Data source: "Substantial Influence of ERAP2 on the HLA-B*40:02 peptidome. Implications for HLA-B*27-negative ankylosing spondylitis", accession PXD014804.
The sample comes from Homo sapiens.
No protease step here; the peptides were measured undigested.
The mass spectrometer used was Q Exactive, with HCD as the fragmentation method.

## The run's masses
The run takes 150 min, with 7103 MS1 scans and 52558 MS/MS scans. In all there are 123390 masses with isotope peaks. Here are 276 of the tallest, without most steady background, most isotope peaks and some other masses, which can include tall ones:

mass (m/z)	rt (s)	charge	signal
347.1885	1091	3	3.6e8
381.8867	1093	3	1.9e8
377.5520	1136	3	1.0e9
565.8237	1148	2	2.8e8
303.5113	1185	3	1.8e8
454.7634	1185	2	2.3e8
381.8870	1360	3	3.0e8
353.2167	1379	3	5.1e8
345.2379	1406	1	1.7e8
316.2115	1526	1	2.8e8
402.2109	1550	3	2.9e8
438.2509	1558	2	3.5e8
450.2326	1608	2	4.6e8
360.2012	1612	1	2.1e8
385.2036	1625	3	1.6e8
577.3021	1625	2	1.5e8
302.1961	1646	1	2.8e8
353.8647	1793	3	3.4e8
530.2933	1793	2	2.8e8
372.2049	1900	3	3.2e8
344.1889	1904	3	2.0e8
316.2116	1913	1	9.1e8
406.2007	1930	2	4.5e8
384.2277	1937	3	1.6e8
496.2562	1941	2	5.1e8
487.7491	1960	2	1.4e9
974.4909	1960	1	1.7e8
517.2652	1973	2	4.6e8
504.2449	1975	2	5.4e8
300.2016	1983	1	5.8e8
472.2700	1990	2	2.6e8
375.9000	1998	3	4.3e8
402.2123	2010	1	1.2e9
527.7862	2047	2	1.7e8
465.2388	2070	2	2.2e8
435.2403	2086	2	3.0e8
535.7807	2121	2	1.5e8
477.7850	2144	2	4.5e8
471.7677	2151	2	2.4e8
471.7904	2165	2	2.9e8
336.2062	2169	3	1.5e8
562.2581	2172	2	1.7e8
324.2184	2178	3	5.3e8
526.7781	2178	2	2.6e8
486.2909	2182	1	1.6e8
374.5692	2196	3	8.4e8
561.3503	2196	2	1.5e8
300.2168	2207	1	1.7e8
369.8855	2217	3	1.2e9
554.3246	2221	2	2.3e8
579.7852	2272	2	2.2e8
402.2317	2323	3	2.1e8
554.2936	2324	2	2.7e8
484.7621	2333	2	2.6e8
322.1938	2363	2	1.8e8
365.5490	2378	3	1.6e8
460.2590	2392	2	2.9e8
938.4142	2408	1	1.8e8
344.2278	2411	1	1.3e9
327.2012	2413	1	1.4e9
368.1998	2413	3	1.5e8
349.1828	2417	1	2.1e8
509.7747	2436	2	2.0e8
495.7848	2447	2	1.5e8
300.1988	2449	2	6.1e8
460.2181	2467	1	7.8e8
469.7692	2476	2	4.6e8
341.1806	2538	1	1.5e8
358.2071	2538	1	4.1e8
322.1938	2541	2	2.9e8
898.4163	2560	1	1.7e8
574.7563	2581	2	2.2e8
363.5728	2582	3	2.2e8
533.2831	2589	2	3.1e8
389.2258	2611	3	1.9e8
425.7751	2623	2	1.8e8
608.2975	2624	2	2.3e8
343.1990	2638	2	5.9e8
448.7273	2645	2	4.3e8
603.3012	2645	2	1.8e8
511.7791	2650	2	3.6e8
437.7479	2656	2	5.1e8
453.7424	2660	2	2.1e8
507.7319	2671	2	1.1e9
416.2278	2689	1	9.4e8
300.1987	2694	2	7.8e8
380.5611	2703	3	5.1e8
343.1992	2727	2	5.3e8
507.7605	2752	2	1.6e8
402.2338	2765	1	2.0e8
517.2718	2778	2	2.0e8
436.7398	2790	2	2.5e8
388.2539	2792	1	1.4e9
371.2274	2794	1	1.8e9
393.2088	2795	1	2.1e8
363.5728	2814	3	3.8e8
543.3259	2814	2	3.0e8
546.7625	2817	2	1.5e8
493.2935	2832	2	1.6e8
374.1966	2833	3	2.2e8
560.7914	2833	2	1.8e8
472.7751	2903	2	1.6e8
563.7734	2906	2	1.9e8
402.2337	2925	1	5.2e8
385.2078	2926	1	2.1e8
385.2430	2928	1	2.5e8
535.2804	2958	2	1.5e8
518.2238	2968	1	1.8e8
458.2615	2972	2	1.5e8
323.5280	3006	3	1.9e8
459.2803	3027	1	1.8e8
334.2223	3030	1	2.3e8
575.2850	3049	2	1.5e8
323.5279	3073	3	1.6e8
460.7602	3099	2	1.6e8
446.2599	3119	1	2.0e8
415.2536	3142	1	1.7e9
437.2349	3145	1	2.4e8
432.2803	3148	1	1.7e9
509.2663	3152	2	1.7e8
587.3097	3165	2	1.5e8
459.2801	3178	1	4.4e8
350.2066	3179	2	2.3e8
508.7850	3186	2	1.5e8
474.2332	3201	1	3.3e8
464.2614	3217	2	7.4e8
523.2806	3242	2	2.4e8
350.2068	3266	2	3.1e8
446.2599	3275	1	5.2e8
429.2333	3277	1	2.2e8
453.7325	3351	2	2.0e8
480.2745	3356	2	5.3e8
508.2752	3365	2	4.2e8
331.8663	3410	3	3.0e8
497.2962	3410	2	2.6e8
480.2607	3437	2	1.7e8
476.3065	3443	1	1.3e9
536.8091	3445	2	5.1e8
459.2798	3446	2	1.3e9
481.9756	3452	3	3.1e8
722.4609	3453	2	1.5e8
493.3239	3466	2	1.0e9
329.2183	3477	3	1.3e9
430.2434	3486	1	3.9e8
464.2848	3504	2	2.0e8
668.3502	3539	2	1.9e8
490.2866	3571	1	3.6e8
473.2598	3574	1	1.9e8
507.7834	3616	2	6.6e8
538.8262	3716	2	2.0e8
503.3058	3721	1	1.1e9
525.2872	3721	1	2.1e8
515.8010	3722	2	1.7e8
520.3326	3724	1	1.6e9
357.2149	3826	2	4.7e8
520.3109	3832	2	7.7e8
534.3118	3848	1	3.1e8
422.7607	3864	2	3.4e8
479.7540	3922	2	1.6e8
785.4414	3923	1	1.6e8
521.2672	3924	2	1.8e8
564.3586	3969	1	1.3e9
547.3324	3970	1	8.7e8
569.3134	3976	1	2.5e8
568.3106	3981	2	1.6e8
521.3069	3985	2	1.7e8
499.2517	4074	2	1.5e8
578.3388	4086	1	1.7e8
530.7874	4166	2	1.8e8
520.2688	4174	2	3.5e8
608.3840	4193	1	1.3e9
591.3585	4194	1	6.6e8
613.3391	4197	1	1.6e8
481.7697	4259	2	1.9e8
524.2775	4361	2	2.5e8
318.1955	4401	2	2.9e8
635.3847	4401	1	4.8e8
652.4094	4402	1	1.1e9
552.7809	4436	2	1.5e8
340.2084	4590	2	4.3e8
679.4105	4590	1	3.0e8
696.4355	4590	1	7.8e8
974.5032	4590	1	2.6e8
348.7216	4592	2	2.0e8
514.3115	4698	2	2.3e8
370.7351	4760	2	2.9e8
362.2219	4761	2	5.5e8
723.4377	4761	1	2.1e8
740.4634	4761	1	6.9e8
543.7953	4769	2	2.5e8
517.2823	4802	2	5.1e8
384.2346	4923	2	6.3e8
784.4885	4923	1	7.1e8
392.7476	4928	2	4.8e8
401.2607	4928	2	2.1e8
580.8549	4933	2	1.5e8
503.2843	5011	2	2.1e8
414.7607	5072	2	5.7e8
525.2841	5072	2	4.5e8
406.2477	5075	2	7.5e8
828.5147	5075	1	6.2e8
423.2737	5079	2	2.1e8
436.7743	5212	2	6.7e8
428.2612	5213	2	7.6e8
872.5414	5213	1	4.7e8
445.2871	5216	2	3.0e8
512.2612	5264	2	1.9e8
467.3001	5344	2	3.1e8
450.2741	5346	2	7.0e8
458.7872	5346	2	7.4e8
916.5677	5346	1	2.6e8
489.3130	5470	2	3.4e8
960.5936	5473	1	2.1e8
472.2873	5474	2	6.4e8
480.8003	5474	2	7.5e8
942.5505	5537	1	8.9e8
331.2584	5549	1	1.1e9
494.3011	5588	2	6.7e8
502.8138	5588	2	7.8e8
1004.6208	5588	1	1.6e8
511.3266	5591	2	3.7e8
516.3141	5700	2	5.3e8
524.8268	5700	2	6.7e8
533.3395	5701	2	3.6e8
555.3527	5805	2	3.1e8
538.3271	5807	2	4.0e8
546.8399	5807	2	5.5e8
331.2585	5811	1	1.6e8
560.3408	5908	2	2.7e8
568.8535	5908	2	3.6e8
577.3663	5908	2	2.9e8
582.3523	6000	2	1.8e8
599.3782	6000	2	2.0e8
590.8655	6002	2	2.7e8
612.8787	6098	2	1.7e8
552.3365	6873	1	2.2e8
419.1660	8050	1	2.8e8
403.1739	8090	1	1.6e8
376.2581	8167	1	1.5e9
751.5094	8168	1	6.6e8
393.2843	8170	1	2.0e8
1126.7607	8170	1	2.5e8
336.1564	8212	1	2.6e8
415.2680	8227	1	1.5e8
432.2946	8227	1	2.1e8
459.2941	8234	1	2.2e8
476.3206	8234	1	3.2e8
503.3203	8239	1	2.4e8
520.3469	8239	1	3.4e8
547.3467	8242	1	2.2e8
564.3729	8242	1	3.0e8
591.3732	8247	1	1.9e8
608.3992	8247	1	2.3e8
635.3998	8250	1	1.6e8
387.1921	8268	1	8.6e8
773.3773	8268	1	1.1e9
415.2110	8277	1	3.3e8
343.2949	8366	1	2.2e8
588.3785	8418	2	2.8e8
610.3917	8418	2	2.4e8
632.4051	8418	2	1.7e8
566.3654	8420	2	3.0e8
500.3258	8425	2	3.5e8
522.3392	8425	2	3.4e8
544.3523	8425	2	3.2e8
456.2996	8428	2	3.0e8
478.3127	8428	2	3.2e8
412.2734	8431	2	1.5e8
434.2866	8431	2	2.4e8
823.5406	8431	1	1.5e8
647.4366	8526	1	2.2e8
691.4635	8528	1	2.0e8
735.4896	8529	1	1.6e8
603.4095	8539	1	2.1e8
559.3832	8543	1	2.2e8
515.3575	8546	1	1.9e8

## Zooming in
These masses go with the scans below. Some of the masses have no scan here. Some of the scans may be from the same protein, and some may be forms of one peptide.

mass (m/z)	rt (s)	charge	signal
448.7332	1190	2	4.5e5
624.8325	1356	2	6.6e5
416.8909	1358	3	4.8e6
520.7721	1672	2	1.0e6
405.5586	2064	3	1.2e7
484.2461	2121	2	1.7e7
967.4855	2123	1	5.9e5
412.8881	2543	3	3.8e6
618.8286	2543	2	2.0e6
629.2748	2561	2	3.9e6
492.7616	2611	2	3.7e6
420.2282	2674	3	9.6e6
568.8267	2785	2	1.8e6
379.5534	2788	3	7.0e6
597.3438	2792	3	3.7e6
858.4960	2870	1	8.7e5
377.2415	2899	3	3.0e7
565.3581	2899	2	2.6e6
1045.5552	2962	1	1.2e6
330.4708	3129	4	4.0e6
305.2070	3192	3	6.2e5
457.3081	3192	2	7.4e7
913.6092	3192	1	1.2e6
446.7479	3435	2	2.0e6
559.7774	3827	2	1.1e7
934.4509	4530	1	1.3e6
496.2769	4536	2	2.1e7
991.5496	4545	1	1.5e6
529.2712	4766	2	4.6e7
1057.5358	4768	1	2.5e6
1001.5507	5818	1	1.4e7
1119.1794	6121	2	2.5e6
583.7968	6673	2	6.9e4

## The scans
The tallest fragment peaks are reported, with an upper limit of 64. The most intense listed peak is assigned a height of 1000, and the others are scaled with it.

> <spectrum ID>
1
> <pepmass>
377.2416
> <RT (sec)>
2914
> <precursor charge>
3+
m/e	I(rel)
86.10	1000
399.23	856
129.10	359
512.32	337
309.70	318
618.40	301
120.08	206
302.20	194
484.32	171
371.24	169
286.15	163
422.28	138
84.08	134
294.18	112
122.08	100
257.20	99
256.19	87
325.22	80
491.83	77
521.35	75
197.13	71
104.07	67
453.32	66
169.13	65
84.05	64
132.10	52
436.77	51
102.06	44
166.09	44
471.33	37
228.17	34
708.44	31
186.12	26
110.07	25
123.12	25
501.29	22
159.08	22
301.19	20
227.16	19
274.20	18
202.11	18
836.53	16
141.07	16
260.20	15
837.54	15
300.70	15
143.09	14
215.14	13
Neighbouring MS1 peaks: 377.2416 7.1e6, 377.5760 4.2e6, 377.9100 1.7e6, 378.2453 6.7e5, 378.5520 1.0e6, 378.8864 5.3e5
Assignments: y1 at 166.09, y2 at 294.18, y3 at 422.28, y4 at 521.35, y5 at 618.40, y5(2+) at 309.70, b2 at 286.15, b3 at 399.23, b4 at 512.32, b6 at 708.44, b7 at 836.53, y5-NH3(2+) at 301.19, a4 at 484.32, precursor-H2O(3+) at 371.24, internal PV-CO at 169.13, internal PV at 197.13, internal VK at 228.17, internal KK at 257.20, internal PVK at 325.22, internal PVKK at 453.32, Imm-E-H2O at 84.05, Imm-K-NH3 at 84.08, Imm-L/I at 86.10, Imm-E at 102.06, Imm-F at 120.08
Best match: RELLPVKKF, firm, 99%
Source protein: ATP-dependent RNA helicase A (DHX9, Q08211)

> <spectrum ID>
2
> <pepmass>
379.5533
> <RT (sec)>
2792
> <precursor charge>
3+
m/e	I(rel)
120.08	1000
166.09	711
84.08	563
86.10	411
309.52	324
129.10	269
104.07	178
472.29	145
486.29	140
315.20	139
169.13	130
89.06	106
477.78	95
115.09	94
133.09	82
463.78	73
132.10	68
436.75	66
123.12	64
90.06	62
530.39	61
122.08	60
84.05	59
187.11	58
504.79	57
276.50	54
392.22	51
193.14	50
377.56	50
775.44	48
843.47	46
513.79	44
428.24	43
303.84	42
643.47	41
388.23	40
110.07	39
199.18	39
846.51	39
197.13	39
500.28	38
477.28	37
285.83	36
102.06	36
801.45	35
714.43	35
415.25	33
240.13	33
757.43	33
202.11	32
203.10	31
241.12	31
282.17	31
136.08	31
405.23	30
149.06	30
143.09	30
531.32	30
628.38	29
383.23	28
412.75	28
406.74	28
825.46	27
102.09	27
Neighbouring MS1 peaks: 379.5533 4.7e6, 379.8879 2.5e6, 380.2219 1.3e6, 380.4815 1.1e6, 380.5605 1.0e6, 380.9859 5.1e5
Assignments: y1 at 166.09, y6(2+) at 383.23, b4 at 500.28, b5 at 628.38, b6 at 775.44, b6(2+) at 388.23, b7(2+) at 436.75, b8(2+) at 486.29, b2-H2O at 240.13, b2-NH3 at 241.12, b6-H2O at 757.43, b7-NH3(2+) at 428.24, b8-H2O(2+) at 477.28, b8-NH3(2+) at 477.78, a4 at 472.29, Imm-E-H2O at 84.05, Imm-K-NH3 at 84.08, Imm-E at 102.06, Imm-F at 120.08
Best match: KENKKFPVF, firm, 99%
Source protein: Cystatin-B (CSTB, P04080)

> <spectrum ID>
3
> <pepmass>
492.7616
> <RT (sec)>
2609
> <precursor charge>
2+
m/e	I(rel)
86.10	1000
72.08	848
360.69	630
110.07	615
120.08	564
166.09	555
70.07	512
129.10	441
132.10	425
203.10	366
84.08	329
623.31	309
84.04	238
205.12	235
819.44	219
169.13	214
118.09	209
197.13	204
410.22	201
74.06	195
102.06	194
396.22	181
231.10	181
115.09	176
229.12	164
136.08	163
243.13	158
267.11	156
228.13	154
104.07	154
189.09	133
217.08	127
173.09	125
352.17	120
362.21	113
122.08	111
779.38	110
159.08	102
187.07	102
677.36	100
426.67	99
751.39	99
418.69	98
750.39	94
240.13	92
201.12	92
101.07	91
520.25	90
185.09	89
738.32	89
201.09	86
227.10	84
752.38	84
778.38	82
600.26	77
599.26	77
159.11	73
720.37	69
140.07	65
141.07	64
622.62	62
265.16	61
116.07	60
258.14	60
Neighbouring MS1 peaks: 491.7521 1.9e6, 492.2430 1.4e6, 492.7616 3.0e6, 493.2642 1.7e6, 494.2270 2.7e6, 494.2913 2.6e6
Assignments: y1 at 166.09, y2 at 265.16, y3 at 362.21, b2 at 258.14, b5 at 623.31, b6 at 720.37, b6(2+) at 360.69, b7 at 819.44, b7(2+) at 410.22, b2-H2O at 240.13, b6-NH3(2+) at 352.17, Imm-P at 70.07, Imm-V at 72.08, Imm-E-H2O at 84.04, Imm-K-NH3 at 84.08, Imm-E at 102.06, Imm-H at 110.07, Imm-F at 120.08
Best match: KEHVEPVF, fair, 80%
Source protein: Ribonuclease H2 subunit A (RNASEH2A, O75792), if the peptide is right

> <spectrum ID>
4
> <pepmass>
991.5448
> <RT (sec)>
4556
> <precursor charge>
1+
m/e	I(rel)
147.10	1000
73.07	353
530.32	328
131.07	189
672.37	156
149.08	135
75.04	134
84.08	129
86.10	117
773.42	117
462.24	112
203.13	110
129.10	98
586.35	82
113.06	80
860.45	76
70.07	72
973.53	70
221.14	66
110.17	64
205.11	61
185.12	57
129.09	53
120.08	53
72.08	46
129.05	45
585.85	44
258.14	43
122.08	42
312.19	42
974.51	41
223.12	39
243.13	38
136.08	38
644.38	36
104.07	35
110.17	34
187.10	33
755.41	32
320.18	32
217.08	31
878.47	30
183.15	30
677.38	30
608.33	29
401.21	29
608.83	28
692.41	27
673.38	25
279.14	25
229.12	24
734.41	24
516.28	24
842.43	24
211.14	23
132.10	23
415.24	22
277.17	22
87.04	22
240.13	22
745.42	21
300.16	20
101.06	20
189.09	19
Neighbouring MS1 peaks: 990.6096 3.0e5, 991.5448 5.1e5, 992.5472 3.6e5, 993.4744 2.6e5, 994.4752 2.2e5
Assignments: y1 at 132.10, y3 at 320.18, y5 at 530.32, y6 at 677.38, y7 at 734.41, b2 at 258.14, b4 at 462.24, b6 at 672.37, b7 at 773.42, b8 at 860.45, b7-H2O at 755.41, a7 at 745.42, precursor-H2O at 973.53, precursor-NH3 at 974.51, internal PIT at 312.19, internal GFPI at 415.24, Imm-P at 70.07, Imm-K-NH3 at 84.08, Imm-L/I at 86.10, Imm-F at 120.08
Best match: KEGFPITSL, firm, 99%
Source protein: Cyclin-dependent kinase 11A (CDK11A, Q9UQ88) (or a close relative)

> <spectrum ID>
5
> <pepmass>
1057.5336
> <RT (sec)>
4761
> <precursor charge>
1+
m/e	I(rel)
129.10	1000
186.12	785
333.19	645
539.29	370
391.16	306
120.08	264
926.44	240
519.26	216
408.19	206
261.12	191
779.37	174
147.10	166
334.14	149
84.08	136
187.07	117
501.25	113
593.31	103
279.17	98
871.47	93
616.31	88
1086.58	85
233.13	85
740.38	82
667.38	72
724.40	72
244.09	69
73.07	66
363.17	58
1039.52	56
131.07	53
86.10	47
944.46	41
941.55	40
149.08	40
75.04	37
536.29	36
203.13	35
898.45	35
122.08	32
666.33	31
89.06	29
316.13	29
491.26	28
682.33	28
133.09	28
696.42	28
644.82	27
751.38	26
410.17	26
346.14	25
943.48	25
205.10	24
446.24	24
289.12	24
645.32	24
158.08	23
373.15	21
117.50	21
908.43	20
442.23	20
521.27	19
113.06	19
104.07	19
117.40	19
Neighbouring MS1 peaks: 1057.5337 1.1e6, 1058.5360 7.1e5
Assignments: y2 at 279.17, y3 at 442.23, y4 at 539.29, y5 at 667.38, y6 at 724.40, y7 at 871.47, b2 at 187.07, b3 at 334.14, b4 at 391.16, b5 at 519.26, b6 at 616.31, b7 at 779.37, b8 at 926.44, y4-H2O at 521.27, b4-H2O at 373.15, b5-H2O at 501.25, b8-H2O at 908.43, a4 at 363.17, a5 at 491.26, a7 at 751.38, a8 at 898.45, precursor-H2O at 1039.52, internal FGK at 333.19, internal PYF at 408.19, internal GKPY at 446.24, internal KPYF at 536.29, Imm-K-NH3 at 84.08, Imm-L/I at 86.10, Imm-F at 120.08
Best match: GEFGKPYFI, firm, 99%
Source protein: Uracil-DNA glycosylase (UNG, P13051)

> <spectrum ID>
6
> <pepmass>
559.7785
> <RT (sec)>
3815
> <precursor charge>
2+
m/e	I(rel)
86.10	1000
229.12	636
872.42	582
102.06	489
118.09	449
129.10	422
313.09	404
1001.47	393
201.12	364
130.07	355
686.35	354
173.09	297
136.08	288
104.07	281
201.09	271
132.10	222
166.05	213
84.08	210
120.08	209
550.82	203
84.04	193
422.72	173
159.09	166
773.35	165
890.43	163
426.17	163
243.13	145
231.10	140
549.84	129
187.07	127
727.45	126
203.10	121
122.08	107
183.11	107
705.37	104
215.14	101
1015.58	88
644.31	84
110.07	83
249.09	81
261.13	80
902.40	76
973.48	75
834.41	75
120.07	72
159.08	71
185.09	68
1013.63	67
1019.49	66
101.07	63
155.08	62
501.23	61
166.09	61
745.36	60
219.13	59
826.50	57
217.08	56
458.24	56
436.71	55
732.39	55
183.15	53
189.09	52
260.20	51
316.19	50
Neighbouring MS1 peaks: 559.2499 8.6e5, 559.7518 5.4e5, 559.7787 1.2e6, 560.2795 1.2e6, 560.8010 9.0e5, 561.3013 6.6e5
Assignments: y1 at 118.09, y7 at 890.43, y8 at 1019.49, b2 at 229.12, b6 at 686.35, b7 at 872.42, b7(2+) at 436.71, b8 at 1001.47, b8(2+) at 501.23, y6-H2O at 773.35, a2 at 201.12, a8 at 973.48, internal VRSD at 458.24, Imm-E-H2O at 84.04, Imm-E at 102.06, Imm-W at 159.09
Best match: VEVRSDWEV, firm, 99%
Source protein: Eukaryotic translation initiation factor 3 subunit D (EIF3D, O15371)

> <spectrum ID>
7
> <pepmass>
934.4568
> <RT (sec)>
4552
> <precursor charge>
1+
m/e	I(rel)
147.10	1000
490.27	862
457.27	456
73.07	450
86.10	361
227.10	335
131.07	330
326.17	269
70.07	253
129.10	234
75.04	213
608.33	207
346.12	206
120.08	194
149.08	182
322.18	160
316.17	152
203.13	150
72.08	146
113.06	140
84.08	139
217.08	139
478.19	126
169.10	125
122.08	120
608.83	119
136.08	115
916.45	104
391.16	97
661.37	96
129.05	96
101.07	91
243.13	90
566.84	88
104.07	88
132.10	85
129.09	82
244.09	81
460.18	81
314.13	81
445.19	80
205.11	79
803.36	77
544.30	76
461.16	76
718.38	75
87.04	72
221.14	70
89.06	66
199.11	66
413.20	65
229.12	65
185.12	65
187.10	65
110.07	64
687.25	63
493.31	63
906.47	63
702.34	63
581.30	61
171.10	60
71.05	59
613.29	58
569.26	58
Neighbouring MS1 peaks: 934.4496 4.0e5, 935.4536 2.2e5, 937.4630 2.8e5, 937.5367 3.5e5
Assignments: y3 at 322.18, y5 at 490.27, y7 at 718.38, b2 at 217.08, b3 at 346.12, b4 at 445.19, b6 at 613.29, precursor-H2O at 916.45, internal PAF at 316.17, internal EVP at 326.17, Imm-P at 70.07, Imm-V at 72.08, Imm-F at 120.08
Best match: SEEVPAFGV, good, 95%
Source protein: ATP-dependent RNA helicase A (DHX9, Q08211)

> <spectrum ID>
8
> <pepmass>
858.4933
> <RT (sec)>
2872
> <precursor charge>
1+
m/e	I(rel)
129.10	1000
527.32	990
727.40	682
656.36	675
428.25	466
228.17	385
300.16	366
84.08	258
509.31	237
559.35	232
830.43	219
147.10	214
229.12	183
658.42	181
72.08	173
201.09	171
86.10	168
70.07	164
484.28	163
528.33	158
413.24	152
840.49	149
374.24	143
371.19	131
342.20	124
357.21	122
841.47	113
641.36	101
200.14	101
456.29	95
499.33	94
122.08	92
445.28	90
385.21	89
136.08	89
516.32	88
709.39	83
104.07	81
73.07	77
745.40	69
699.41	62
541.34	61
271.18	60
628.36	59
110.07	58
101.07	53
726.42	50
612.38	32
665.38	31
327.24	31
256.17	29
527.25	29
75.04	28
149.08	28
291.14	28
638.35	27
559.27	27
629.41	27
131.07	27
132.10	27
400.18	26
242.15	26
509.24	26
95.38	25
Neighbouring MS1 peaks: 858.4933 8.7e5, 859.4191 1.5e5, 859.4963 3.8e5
Assignments: y1 at 132.10, y5 at 559.35, y6 at 658.42, b2 at 201.09, b3 at 300.16, b4 at 428.25, b5 at 527.32, b6 at 656.36, b7 at 727.40, y4-H2O at 413.24, y5-H2O at 541.34, b5-H2O at 509.31, b6-H2O at 638.35, b7-H2O at 709.39, a7 at 699.41, precursor-H2O at 840.49, precursor-NH3 at 841.47, internal VK at 228.17, internal EV at 229.12, internal VKV at 327.24, internal EVK at 357.21, Imm-V at 72.08, Imm-K-NH3 at 84.08, Imm-L/I at 86.10
Best match: AEVKVEAI, firm, 99%
Source protein: Neutral amino acid transporter A (SLC1A4, P43007)

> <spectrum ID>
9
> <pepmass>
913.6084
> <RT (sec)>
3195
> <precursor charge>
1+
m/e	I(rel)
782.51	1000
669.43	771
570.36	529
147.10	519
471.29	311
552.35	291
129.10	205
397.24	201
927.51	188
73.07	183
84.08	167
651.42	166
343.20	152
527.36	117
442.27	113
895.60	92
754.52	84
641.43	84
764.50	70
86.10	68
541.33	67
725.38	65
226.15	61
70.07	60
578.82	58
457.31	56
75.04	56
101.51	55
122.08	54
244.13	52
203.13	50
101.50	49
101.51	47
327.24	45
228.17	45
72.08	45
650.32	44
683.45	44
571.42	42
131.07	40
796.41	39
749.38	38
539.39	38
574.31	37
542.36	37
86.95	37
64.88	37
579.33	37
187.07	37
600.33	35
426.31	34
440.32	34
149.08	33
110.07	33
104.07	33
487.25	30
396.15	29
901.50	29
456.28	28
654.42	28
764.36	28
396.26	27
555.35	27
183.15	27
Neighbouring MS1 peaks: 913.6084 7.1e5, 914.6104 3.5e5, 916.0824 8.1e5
Assignments: y5 at 571.42, b2 at 244.13, b3 at 343.20, b4 at 471.29, b5 at 570.36, b6 at 669.43, b7 at 782.51, b5-H2O at 552.35, b6-H2O at 651.42, b7-H2O at 764.50, a5 at 542.36, a6 at 641.43, a7 at 754.52, precursor-H2O at 895.60, internal VK at 228.17, internal VKV at 327.24, internal VKVV at 426.31, internal KVVI at 440.32, internal DVKV at 442.27, Imm-V at 72.08, Imm-K-NH3 at 84.08, Imm-L/I at 86.10
Best match: KDVKVVIL, firm, 99%
Source protein: Uracil-DNA glycosylase (UNG, P13051)

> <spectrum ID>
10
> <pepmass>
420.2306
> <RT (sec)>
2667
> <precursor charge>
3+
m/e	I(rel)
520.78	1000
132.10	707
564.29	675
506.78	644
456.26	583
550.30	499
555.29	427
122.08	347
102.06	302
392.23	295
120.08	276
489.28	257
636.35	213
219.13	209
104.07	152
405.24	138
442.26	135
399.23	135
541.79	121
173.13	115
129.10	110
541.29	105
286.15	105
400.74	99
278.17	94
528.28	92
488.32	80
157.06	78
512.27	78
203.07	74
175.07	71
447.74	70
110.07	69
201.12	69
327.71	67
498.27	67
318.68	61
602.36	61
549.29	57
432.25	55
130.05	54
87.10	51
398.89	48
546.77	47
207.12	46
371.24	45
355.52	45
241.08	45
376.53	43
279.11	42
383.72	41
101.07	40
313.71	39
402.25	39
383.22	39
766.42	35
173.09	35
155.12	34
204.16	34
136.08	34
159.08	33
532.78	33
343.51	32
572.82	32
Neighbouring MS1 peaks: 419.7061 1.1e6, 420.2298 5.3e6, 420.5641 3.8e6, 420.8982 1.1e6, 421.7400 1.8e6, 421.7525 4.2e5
Assignments: y1 at 132.10, y2 at 219.13, b2 at 286.15, b3 at 399.23, b4(2+) at 278.17, b5(2+) at 327.71, b6(2+) at 392.23, b7(2+) at 456.26, b8(2+) at 520.78, b9(2+) at 564.29, y2-H2O at 201.12, b6-NH3 at 766.42, b6-H2O(2+) at 383.22, b6-NH3(2+) at 383.72, b7-NH3(2+) at 447.74, b8-NH3(2+) at 512.27, b9-H2O(2+) at 555.29, a3 at 371.24, Imm-Q at 101.07, Imm-E at 102.06
Best match: RELRVEQESL, firm, 99%
Source protein: Ataxin-10 (ATXN10, Q9UBB4)

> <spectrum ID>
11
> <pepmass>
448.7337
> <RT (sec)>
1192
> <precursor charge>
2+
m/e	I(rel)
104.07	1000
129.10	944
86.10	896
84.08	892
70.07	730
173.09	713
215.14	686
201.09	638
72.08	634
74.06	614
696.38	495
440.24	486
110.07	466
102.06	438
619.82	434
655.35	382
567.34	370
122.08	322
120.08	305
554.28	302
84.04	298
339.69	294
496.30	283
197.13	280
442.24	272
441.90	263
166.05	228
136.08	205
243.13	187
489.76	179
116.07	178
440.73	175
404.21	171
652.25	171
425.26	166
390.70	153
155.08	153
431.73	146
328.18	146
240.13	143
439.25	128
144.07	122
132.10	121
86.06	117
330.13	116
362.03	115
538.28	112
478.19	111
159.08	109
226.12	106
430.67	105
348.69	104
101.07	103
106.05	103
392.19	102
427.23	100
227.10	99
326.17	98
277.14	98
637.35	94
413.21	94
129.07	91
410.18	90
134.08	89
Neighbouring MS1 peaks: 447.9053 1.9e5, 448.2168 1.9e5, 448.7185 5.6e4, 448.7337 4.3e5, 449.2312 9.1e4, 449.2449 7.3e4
Assignments: y1 at 132.10, y3 at 425.26, y4 at 496.30, y5 at 567.34, y6 at 696.38, y6(2+) at 348.69, y7(2+) at 413.21, b2 at 201.09, b3 at 330.13, y6-H2O(2+) at 339.69, y7-H2O(2+) at 404.21, a2 at 173.09, Imm-E-H2O at 84.04, Imm-L/I at 86.10, Imm-E at 102.06, Imm-H at 110.07
Best match: AEEAAHRL, good, 95%
Source protein: Neurobeachin-like protein 2 (NBEAL2, Q6ZNJ1)

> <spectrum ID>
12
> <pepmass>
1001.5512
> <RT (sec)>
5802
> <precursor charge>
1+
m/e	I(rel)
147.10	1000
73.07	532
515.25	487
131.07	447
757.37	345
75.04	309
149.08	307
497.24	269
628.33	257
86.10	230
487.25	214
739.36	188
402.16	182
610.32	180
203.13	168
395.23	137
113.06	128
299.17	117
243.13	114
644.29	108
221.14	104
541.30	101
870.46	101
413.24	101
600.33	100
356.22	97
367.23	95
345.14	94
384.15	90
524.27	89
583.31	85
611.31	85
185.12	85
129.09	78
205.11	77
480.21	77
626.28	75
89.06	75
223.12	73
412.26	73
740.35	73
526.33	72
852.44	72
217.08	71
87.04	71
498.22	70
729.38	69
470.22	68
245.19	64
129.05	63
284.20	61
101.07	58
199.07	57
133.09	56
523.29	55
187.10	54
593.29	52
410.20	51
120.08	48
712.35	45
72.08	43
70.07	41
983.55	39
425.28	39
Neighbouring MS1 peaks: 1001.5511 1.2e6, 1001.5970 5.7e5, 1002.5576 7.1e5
Assignments: y2 at 245.19, b2 at 217.08, b3 at 345.14, b4 at 402.16, b5 at 515.25, b6 at 628.33, b7 at 757.37, b8 at 870.46, y3-H2O at 356.22, b4-H2O at 384.15, b5-H2O at 497.24, b5-NH3 at 498.22, b6-H2O at 610.32, b6-NH3 at 611.31, b7-H2O at 739.36, b8-H2O at 852.44, a5 at 487.25, a6 at 600.33, a7 at 729.38, precursor-H2O at 983.55, internal GLI at 284.20, internal QGL at 299.17, internal QGLI at 412.26, Imm-L/I at 86.10, Imm-Q at 101.07
Best match: SEQGLIEIL, firm, 99%
Source protein: Programmed cell death protein 5 (PDCD5, O14737)

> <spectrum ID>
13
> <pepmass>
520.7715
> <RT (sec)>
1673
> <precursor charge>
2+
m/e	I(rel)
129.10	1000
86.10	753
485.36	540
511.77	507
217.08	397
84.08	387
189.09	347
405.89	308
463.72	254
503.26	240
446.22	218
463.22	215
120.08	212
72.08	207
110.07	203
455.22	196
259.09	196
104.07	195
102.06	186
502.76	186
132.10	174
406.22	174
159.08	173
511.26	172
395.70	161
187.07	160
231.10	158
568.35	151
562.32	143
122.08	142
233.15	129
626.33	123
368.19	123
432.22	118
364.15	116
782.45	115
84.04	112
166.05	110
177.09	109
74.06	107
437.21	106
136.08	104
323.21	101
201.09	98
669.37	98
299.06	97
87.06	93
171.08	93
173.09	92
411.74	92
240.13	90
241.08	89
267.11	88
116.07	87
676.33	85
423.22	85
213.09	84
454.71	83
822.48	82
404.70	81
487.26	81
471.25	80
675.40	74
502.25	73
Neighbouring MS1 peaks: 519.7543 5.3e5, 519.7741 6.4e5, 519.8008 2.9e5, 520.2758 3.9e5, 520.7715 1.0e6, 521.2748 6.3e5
Assignments: y1 at 132.10, y2 at 233.15, y6 at 669.37, y7 at 782.45, b2 at 259.09, b7(2+) at 404.70, b8(2+) at 455.22, b2-H2O at 241.08, b7-H2O(2+) at 395.70, b8-H2O(2+) at 446.22, a1 at 102.06, a2 at 231.10, precursor-H2O(2+) at 511.77, Imm-T at 74.06, Imm-E-H2O at 84.04, Imm-K-NH3 at 84.08, Imm-L/I at 86.10, Imm-N at 87.06, Imm-H at 110.07
Best match: EELKGHNTL, good, 95%
Source protein: Glutamine--tRNA ligase (QARS1, P47897)

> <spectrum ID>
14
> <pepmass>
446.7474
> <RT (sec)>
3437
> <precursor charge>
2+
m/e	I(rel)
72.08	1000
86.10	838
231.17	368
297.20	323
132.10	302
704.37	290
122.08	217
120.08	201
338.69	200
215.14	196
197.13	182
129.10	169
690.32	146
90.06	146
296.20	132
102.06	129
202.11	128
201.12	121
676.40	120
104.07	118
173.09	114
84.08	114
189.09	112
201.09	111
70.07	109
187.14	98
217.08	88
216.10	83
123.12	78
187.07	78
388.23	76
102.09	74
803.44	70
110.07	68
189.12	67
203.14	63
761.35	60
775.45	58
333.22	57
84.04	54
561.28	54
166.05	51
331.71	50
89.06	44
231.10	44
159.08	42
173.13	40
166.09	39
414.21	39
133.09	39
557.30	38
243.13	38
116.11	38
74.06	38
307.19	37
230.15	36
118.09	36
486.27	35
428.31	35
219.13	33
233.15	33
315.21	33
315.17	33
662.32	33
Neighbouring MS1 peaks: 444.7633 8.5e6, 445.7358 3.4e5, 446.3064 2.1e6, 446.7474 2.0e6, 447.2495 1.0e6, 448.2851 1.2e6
Assignments: y1 at 90.06, y2 at 189.12, b2 at 217.08, b4 at 486.27, b5 at 557.30, b6 at 704.37, b7 at 803.44, a2 at 189.09, a7 at 775.45, Imm-V at 72.08, Imm-E-H2O at 84.04, Imm-L/I at 86.10, Imm-E at 102.06, Imm-F at 120.08
Best match: SELRAFVA, good, 95%
Source protein: 5' exonuclease Apollo (DCLRE1B, Q9H816)

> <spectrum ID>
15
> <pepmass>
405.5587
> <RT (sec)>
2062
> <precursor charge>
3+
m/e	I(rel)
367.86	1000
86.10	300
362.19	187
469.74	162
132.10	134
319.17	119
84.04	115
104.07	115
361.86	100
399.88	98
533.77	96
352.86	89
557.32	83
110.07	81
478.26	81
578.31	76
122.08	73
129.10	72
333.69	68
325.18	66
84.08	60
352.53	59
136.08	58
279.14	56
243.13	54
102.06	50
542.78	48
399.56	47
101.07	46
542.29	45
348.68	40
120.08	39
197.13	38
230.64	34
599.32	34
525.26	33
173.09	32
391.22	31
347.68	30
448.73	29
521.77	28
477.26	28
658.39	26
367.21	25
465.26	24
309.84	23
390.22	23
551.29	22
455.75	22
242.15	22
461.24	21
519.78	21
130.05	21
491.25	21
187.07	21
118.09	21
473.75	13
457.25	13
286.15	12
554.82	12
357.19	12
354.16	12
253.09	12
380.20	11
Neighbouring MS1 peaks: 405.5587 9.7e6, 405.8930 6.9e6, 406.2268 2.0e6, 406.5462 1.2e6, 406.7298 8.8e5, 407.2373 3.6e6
Assignments: y1 at 132.10, y5 at 658.39, y7(2+) at 465.26, b2 at 286.15, b4(2+) at 279.14, b5(2+) at 357.19, b7(2+) at 478.26, b8(2+) at 542.29, y2-H2O at 242.15, y2-NH3 at 243.13, b5-NH3(2+) at 348.68, b7-NH3(2+) at 469.74, b8-NH3(2+) at 533.77, precursor-H2O(3+) at 399.56, precursor-NH3(3+) at 399.88, Imm-E-H2O at 84.04, Imm-L/I at 86.10, Imm-Q at 101.07, Imm-E at 102.06
Best match: RERDRLEQL, fair, 80%
Source protein: Cyclin-dependent kinase 11A (CDK11A, Q9UQ88) (or a close relative), if the peptide is right

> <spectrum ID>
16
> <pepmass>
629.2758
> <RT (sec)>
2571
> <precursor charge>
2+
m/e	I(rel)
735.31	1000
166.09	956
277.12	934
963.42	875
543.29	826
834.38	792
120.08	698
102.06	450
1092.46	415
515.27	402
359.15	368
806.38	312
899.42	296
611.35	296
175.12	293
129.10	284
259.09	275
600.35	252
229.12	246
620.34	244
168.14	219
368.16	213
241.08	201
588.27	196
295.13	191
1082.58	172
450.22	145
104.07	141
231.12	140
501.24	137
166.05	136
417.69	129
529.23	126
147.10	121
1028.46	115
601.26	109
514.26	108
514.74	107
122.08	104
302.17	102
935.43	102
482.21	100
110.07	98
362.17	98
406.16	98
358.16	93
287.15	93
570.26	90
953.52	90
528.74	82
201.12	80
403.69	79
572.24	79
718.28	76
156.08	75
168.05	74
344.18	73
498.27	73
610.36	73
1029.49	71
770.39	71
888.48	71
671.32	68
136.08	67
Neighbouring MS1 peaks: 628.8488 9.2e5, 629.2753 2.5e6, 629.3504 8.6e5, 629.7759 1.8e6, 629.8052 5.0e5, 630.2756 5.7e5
Assignments: y1 at 166.09, y2 at 295.13, b4 at 501.24, b5 at 588.27, b6 at 735.31, b6(2+) at 368.16, b7 at 834.38, b7(2+) at 417.69, b8 at 963.42, b8(2+) at 482.21, b9 at 1092.46, y2-H2O at 277.12, y3-H2O at 406.16, b5-H2O at 570.26, b6-NH3 at 718.28, b6-H2O(2+) at 359.15, b8-CH4SO at 899.42, b9-CH4SO at 1028.46, a7 at 806.38, a8 at 935.43, internal VE-CO at 201.12, internal VE at 229.12, internal EE-H2O at 241.08, internal EE at 259.09, internal VEE at 358.16, Imm-E at 102.06, Imm-F at 120.08
Best match: RETNSM[Oxidation]VEEF, firm, 99%
Source protein: Exosome complex exonuclease RRP44 (DIS3, Q9Y2L1)

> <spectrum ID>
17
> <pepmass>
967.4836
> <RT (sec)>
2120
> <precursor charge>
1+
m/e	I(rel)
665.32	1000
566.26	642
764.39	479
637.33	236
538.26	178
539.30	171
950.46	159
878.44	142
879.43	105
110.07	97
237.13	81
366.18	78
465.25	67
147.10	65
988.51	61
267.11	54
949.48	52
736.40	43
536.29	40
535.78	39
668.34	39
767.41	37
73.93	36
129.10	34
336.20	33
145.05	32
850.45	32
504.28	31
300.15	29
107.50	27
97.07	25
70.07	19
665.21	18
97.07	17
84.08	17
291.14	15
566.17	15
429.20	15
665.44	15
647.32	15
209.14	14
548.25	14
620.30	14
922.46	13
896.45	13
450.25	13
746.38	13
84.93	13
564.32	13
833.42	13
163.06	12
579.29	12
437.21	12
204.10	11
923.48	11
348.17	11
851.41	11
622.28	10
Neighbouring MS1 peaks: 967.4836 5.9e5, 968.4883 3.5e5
Assignments: y2 at 204.10, y5 at 539.30, y6 at 668.34, y7 at 767.41, y8 at 896.45, b3 at 300.15, b4 at 429.20, b5 at 566.26, b6 at 665.32, b7 at 764.39, b8 at 878.44, y8-NH3 at 879.43, b5-H2O at 548.25, b6-H2O at 647.32, b7-H2O at 746.38, a5 at 538.26, a6 at 637.33, a7 at 736.40, a8 at 850.45, precursor-H2O at 949.48, precursor-NH3 at 950.46, internal HV-CO at 209.14, internal HV at 237.13, internal EH at 267.11, internal HVV at 336.20, internal VEH at 366.18, internal HVVN at 450.25, internal VEHV at 465.25, Imm-H at 110.07
Best match: AEVEHVVNA, firm, 99%
Source protein: L-xylulose reductase (DCXR, Q7Z4W1)

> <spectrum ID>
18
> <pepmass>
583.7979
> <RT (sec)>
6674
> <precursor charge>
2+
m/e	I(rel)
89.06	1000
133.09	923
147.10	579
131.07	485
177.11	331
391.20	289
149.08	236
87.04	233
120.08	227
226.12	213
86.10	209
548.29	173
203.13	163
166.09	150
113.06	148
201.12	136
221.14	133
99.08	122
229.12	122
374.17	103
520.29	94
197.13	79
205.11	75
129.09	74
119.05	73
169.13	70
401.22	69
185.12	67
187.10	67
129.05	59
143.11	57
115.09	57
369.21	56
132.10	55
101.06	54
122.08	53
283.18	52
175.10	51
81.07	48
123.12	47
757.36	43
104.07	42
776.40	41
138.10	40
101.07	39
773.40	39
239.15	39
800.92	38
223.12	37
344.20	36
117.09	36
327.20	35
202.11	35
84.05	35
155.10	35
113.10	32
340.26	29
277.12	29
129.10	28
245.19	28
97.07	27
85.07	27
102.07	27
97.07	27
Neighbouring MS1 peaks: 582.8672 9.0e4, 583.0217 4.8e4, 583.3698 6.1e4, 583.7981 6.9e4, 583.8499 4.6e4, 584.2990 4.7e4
Assignments: y1 at 166.09, y3 at 391.20, b2 at 229.12, b7 at 776.40, y2-NH3 at 277.12, y3-NH3 at 374.17, a2 at 201.12, Imm-E-H2O at 84.05, Imm-Q at 101.07, Imm-F at 120.08
Best match: VEPVFGFPQF, good, 90%
Source protein: Ribonuclease H2 subunit A (RNASEH2A, O75792)

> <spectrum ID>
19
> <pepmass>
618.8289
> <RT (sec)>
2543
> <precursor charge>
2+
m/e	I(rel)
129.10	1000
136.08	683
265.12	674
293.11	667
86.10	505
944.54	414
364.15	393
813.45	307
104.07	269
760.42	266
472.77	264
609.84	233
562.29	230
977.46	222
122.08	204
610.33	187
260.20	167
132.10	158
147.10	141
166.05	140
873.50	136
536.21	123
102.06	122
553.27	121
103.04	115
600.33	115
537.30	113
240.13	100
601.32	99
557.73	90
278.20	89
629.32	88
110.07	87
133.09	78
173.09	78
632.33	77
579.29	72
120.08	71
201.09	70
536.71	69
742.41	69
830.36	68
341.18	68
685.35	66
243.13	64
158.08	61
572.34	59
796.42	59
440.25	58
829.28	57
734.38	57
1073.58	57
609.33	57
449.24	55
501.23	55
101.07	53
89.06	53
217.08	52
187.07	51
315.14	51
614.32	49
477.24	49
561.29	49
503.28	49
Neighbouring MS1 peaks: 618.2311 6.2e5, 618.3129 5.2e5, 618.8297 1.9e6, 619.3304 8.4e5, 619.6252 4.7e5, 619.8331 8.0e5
Assignments: y1 at 132.10, y2 at 260.20, y4 at 503.28, y5 at 632.33, y6 at 760.42, y7 at 873.50, y8 at 944.54, y8(2+) at 472.77, y9 at 1073.58, y9(2+) at 537.30, b2 at 293.11, b3 at 364.15, b4 at 477.24, b8 at 977.46, y5-H2O at 614.32, y6-H2O at 742.41, a2 at 265.12, a4 at 449.24, internal EA-CO at 173.09, internal EA at 201.09, internal KENE at 501.23, Imm-L/I at 86.10, Imm-E at 102.06, Imm-Y at 136.08
Best match: YEALKENEKL, firm, 99%
Source protein: Geminin (GMNN, O75496)

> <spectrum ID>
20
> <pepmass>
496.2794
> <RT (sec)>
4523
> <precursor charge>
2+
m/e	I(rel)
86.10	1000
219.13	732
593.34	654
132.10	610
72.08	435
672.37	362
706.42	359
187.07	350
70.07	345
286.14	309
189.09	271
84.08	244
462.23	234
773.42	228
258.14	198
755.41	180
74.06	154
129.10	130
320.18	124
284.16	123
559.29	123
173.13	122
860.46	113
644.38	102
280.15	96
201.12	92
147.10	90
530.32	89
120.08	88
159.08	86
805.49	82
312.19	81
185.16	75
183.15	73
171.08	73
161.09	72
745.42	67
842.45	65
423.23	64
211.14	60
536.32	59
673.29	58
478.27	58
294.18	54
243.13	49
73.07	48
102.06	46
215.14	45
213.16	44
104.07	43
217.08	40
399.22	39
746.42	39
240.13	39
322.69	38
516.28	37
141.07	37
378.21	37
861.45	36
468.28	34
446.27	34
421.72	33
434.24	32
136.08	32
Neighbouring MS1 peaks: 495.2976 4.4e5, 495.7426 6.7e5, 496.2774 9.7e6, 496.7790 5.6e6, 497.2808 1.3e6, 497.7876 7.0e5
Same neutral mass as scan 4, in a different charge state. Shared peaks include scan 4's b2, b4, b6, b7, b8, y1, y3 and y5.
Assignments: y1 at 132.10, y2 at 219.13, y3 at 320.18, y5 at 530.32, b2 at 258.14, b4 at 462.23, b5 at 559.29, b5(2+) at 280.15, b6 at 672.37, b7 at 773.42, b8 at 860.46, y2-H2O at 201.12, b2-H2O at 240.13, b7-H2O at 755.41, b7-H2O(2+) at 378.21, b8-H2O at 842.45, b8-H2O(2+) at 421.72, a4 at 434.24, a6 at 644.38, a7 at 745.42, internal TS-CO at 161.09, internal TS-H2O at 171.08, internal PI-CO at 183.15, internal TS at 189.09, internal PI at 211.14, internal IT at 215.14, internal PIT-H2O at 294.18, internal PIT at 312.19, Imm-P at 70.07, Imm-T at 74.06, Imm-K-NH3 at 84.08, Imm-L/I at 86.10, Imm-E at 102.06, Imm-F at 120.08
Best match: KEGFPITSL, good, 90%
Source protein: Cyclin-dependent kinase 11A (CDK11A, Q9UQ88) (or a close relative)
Likely interfering peptide: GEVLGITRF (2+), giving b2 at 187.07, b3 at 286.14, b4 at 399.22, y3 at 423.23, y4 at 536.32, y5 at 593.34, y6 at 706.42

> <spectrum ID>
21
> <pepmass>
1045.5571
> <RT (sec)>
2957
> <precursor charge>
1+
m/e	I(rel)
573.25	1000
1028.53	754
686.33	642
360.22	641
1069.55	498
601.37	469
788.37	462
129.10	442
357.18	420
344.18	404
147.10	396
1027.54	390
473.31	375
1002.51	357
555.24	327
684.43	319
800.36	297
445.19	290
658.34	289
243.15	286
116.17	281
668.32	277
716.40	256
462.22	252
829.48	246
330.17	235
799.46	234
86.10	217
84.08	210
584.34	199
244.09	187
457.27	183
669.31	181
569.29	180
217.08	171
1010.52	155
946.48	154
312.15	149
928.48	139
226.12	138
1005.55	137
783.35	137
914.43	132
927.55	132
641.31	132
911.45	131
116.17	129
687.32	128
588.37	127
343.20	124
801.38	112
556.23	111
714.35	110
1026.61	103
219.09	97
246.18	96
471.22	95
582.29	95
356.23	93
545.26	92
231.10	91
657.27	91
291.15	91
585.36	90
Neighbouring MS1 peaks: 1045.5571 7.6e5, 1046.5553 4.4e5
Assignments: y2 at 246.18, y3 at 360.22, y4 at 473.31, y5 at 601.37, y6 at 716.40, y7 at 829.48, b2 at 217.08, b3 at 330.17, b4 at 445.19, b5 at 573.25, b6 at 686.33, b8 at 928.48, y5-NH3 at 584.34, b5-H2O at 555.24, b5-NH3 at 556.23, b6-H2O at 668.32, b6-NH3 at 669.31, b7-NH3 at 783.35, b8-NH3 at 911.45, a6 at 658.34, precursor-H2O at 1027.54, precursor-NH3 at 1028.53, internal NK at 243.15, internal DQ at 244.09, internal INK at 356.23, internal IDQ at 357.18, Imm-K-NH3 at 84.08, Imm-L/I at 86.10
Best match: SEIDQINKV, firm, 99%
Source protein: Cyclin-dependent kinase 11A (CDK11A, Q9UQ88) (or a close relative)

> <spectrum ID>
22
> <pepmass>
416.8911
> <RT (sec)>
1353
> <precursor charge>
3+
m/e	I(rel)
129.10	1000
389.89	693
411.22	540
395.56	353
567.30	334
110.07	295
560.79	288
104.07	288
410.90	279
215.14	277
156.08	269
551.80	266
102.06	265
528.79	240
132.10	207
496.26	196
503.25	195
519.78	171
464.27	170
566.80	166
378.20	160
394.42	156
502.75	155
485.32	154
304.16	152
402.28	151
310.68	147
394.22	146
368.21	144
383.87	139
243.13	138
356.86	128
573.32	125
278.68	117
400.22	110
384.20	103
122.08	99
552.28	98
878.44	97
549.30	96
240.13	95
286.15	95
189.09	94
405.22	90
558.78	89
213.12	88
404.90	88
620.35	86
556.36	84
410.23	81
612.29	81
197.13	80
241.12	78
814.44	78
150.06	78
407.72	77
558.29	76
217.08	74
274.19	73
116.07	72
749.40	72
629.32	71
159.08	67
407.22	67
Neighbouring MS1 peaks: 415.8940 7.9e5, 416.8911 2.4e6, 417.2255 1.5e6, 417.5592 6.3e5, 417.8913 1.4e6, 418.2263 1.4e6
Assignments: y2 at 274.19, y3 at 402.28, y5 at 620.35, y5(2+) at 310.68, y6 at 749.40, y7 at 878.44, y8(2+) at 496.26, y9(2+) at 560.79, b5 at 629.32, y4-CH4SO at 485.32, y5-CH4SO at 556.36, y5-CH4SO(2+) at 278.68, y7-CH4SO at 814.44, y8-CH4SO(2+) at 464.27, y9-CH4SO(2+) at 528.79, b2-H2O at 240.13, b2-NH3 at 241.12, b5-NH3 at 612.29, precursor-CH4SO(3+) at 395.56, precursor-NH3(3+) at 411.22, Imm-E at 102.06
Best match: KEIEEAM[Oxidation]KRV, firm, 99%
Source protein: Serine/arginine-rich splicing factor 11 (SRSF11, Q05519)

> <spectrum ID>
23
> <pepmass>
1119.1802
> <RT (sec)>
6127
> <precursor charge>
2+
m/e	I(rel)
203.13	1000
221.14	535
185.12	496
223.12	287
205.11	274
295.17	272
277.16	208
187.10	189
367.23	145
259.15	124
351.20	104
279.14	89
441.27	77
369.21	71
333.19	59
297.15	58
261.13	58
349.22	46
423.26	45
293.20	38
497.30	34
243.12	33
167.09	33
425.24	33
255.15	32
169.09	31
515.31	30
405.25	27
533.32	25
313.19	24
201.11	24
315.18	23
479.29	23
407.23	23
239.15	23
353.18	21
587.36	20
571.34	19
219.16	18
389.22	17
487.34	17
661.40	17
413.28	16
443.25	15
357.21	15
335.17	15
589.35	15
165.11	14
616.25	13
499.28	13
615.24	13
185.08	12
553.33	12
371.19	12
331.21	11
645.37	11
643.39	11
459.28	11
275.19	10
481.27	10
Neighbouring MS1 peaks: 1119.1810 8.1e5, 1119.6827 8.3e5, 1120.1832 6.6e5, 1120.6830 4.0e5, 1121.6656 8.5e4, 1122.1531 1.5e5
Assignments: none
Best match: unassigned

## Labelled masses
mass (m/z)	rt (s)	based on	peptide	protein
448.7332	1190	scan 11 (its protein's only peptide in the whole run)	AEEAAHRL	NBEAL2 (rests on one peptide)
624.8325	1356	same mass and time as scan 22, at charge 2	KEIEEAM[Oxidation]KRV	SRSF11
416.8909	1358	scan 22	KEIEEAM[Oxidation]KRV	SRSF11
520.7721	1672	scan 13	EELKGHNTL	QARS1
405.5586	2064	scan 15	RERDRLEQL (uncertain)	CDK11A (or a close relative), if the peptide is right
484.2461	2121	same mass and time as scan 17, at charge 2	AEVEHVVNA	DCXR
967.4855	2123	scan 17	AEVEHVVNA	DCXR
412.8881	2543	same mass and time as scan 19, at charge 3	YEALKENEKL	GMNN
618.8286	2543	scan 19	YEALKENEKL	GMNN
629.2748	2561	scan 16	RETNSM[Oxidation]VEEF	DIS3
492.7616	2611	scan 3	KEHVEPVF (uncertain)	RNASEH2A, if the peptide is right
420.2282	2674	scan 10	RELRVEQESL	ATXN10
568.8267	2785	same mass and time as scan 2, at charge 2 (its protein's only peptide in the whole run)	KENKKFPVF	CSTB (rests on one peptide)
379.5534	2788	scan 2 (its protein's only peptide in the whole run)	KENKKFPVF	CSTB (rests on one peptide)
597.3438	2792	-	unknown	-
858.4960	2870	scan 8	AEVKVEAI	SLC1A4
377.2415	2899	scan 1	RELLPVKKF	DHX9
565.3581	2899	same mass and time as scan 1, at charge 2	RELLPVKKF	DHX9
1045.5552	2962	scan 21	SEIDQINKV	CDK11A (or a close relative)
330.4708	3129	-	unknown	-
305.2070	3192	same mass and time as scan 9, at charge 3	KDVKVVIL	UNG
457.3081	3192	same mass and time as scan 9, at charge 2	KDVKVVIL	UNG
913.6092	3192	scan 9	KDVKVVIL	UNG
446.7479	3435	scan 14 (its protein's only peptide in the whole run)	SELRAFVA	DCLRE1B (rests on one peptide)
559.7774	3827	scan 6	VEVRSDWEV	EIF3D
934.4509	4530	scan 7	SEEVPAFGV	DHX9
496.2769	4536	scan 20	KEGFPITSL	CDK11A (or a close relative)
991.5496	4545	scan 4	KEGFPITSL	CDK11A (or a close relative)
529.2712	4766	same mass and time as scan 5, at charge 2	GEFGKPYFI	UNG
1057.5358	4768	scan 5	GEFGKPYFI	UNG
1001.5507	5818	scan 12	SEQGLIEIL	PDCD5
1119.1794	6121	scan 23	unknown	-
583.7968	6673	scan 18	VEPVFGFPQF	RNASEH2A

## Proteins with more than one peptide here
- Scans 1 and 7: 2 peptides of ATP-dependent RNA helicase A (DHX9, Q08211). These scans cover residues 77-85 and 385-393 of its 1270 residues.
- Scans 4, 20 and 21: 2 peptides of Cyclin-dependent kinase 11A (CDK11A, Q9UQ88). These scans cover residues 463-471 and 630-638 of its 783 residues. Each could also come from a close relative. Scan 15 may belong here too.
- Scans 5 and 9: 2 peptides of Uracil-DNA glycosylase (UNG, P13051). These scans cover residues 104-112 and 144-151 of its 313 residues.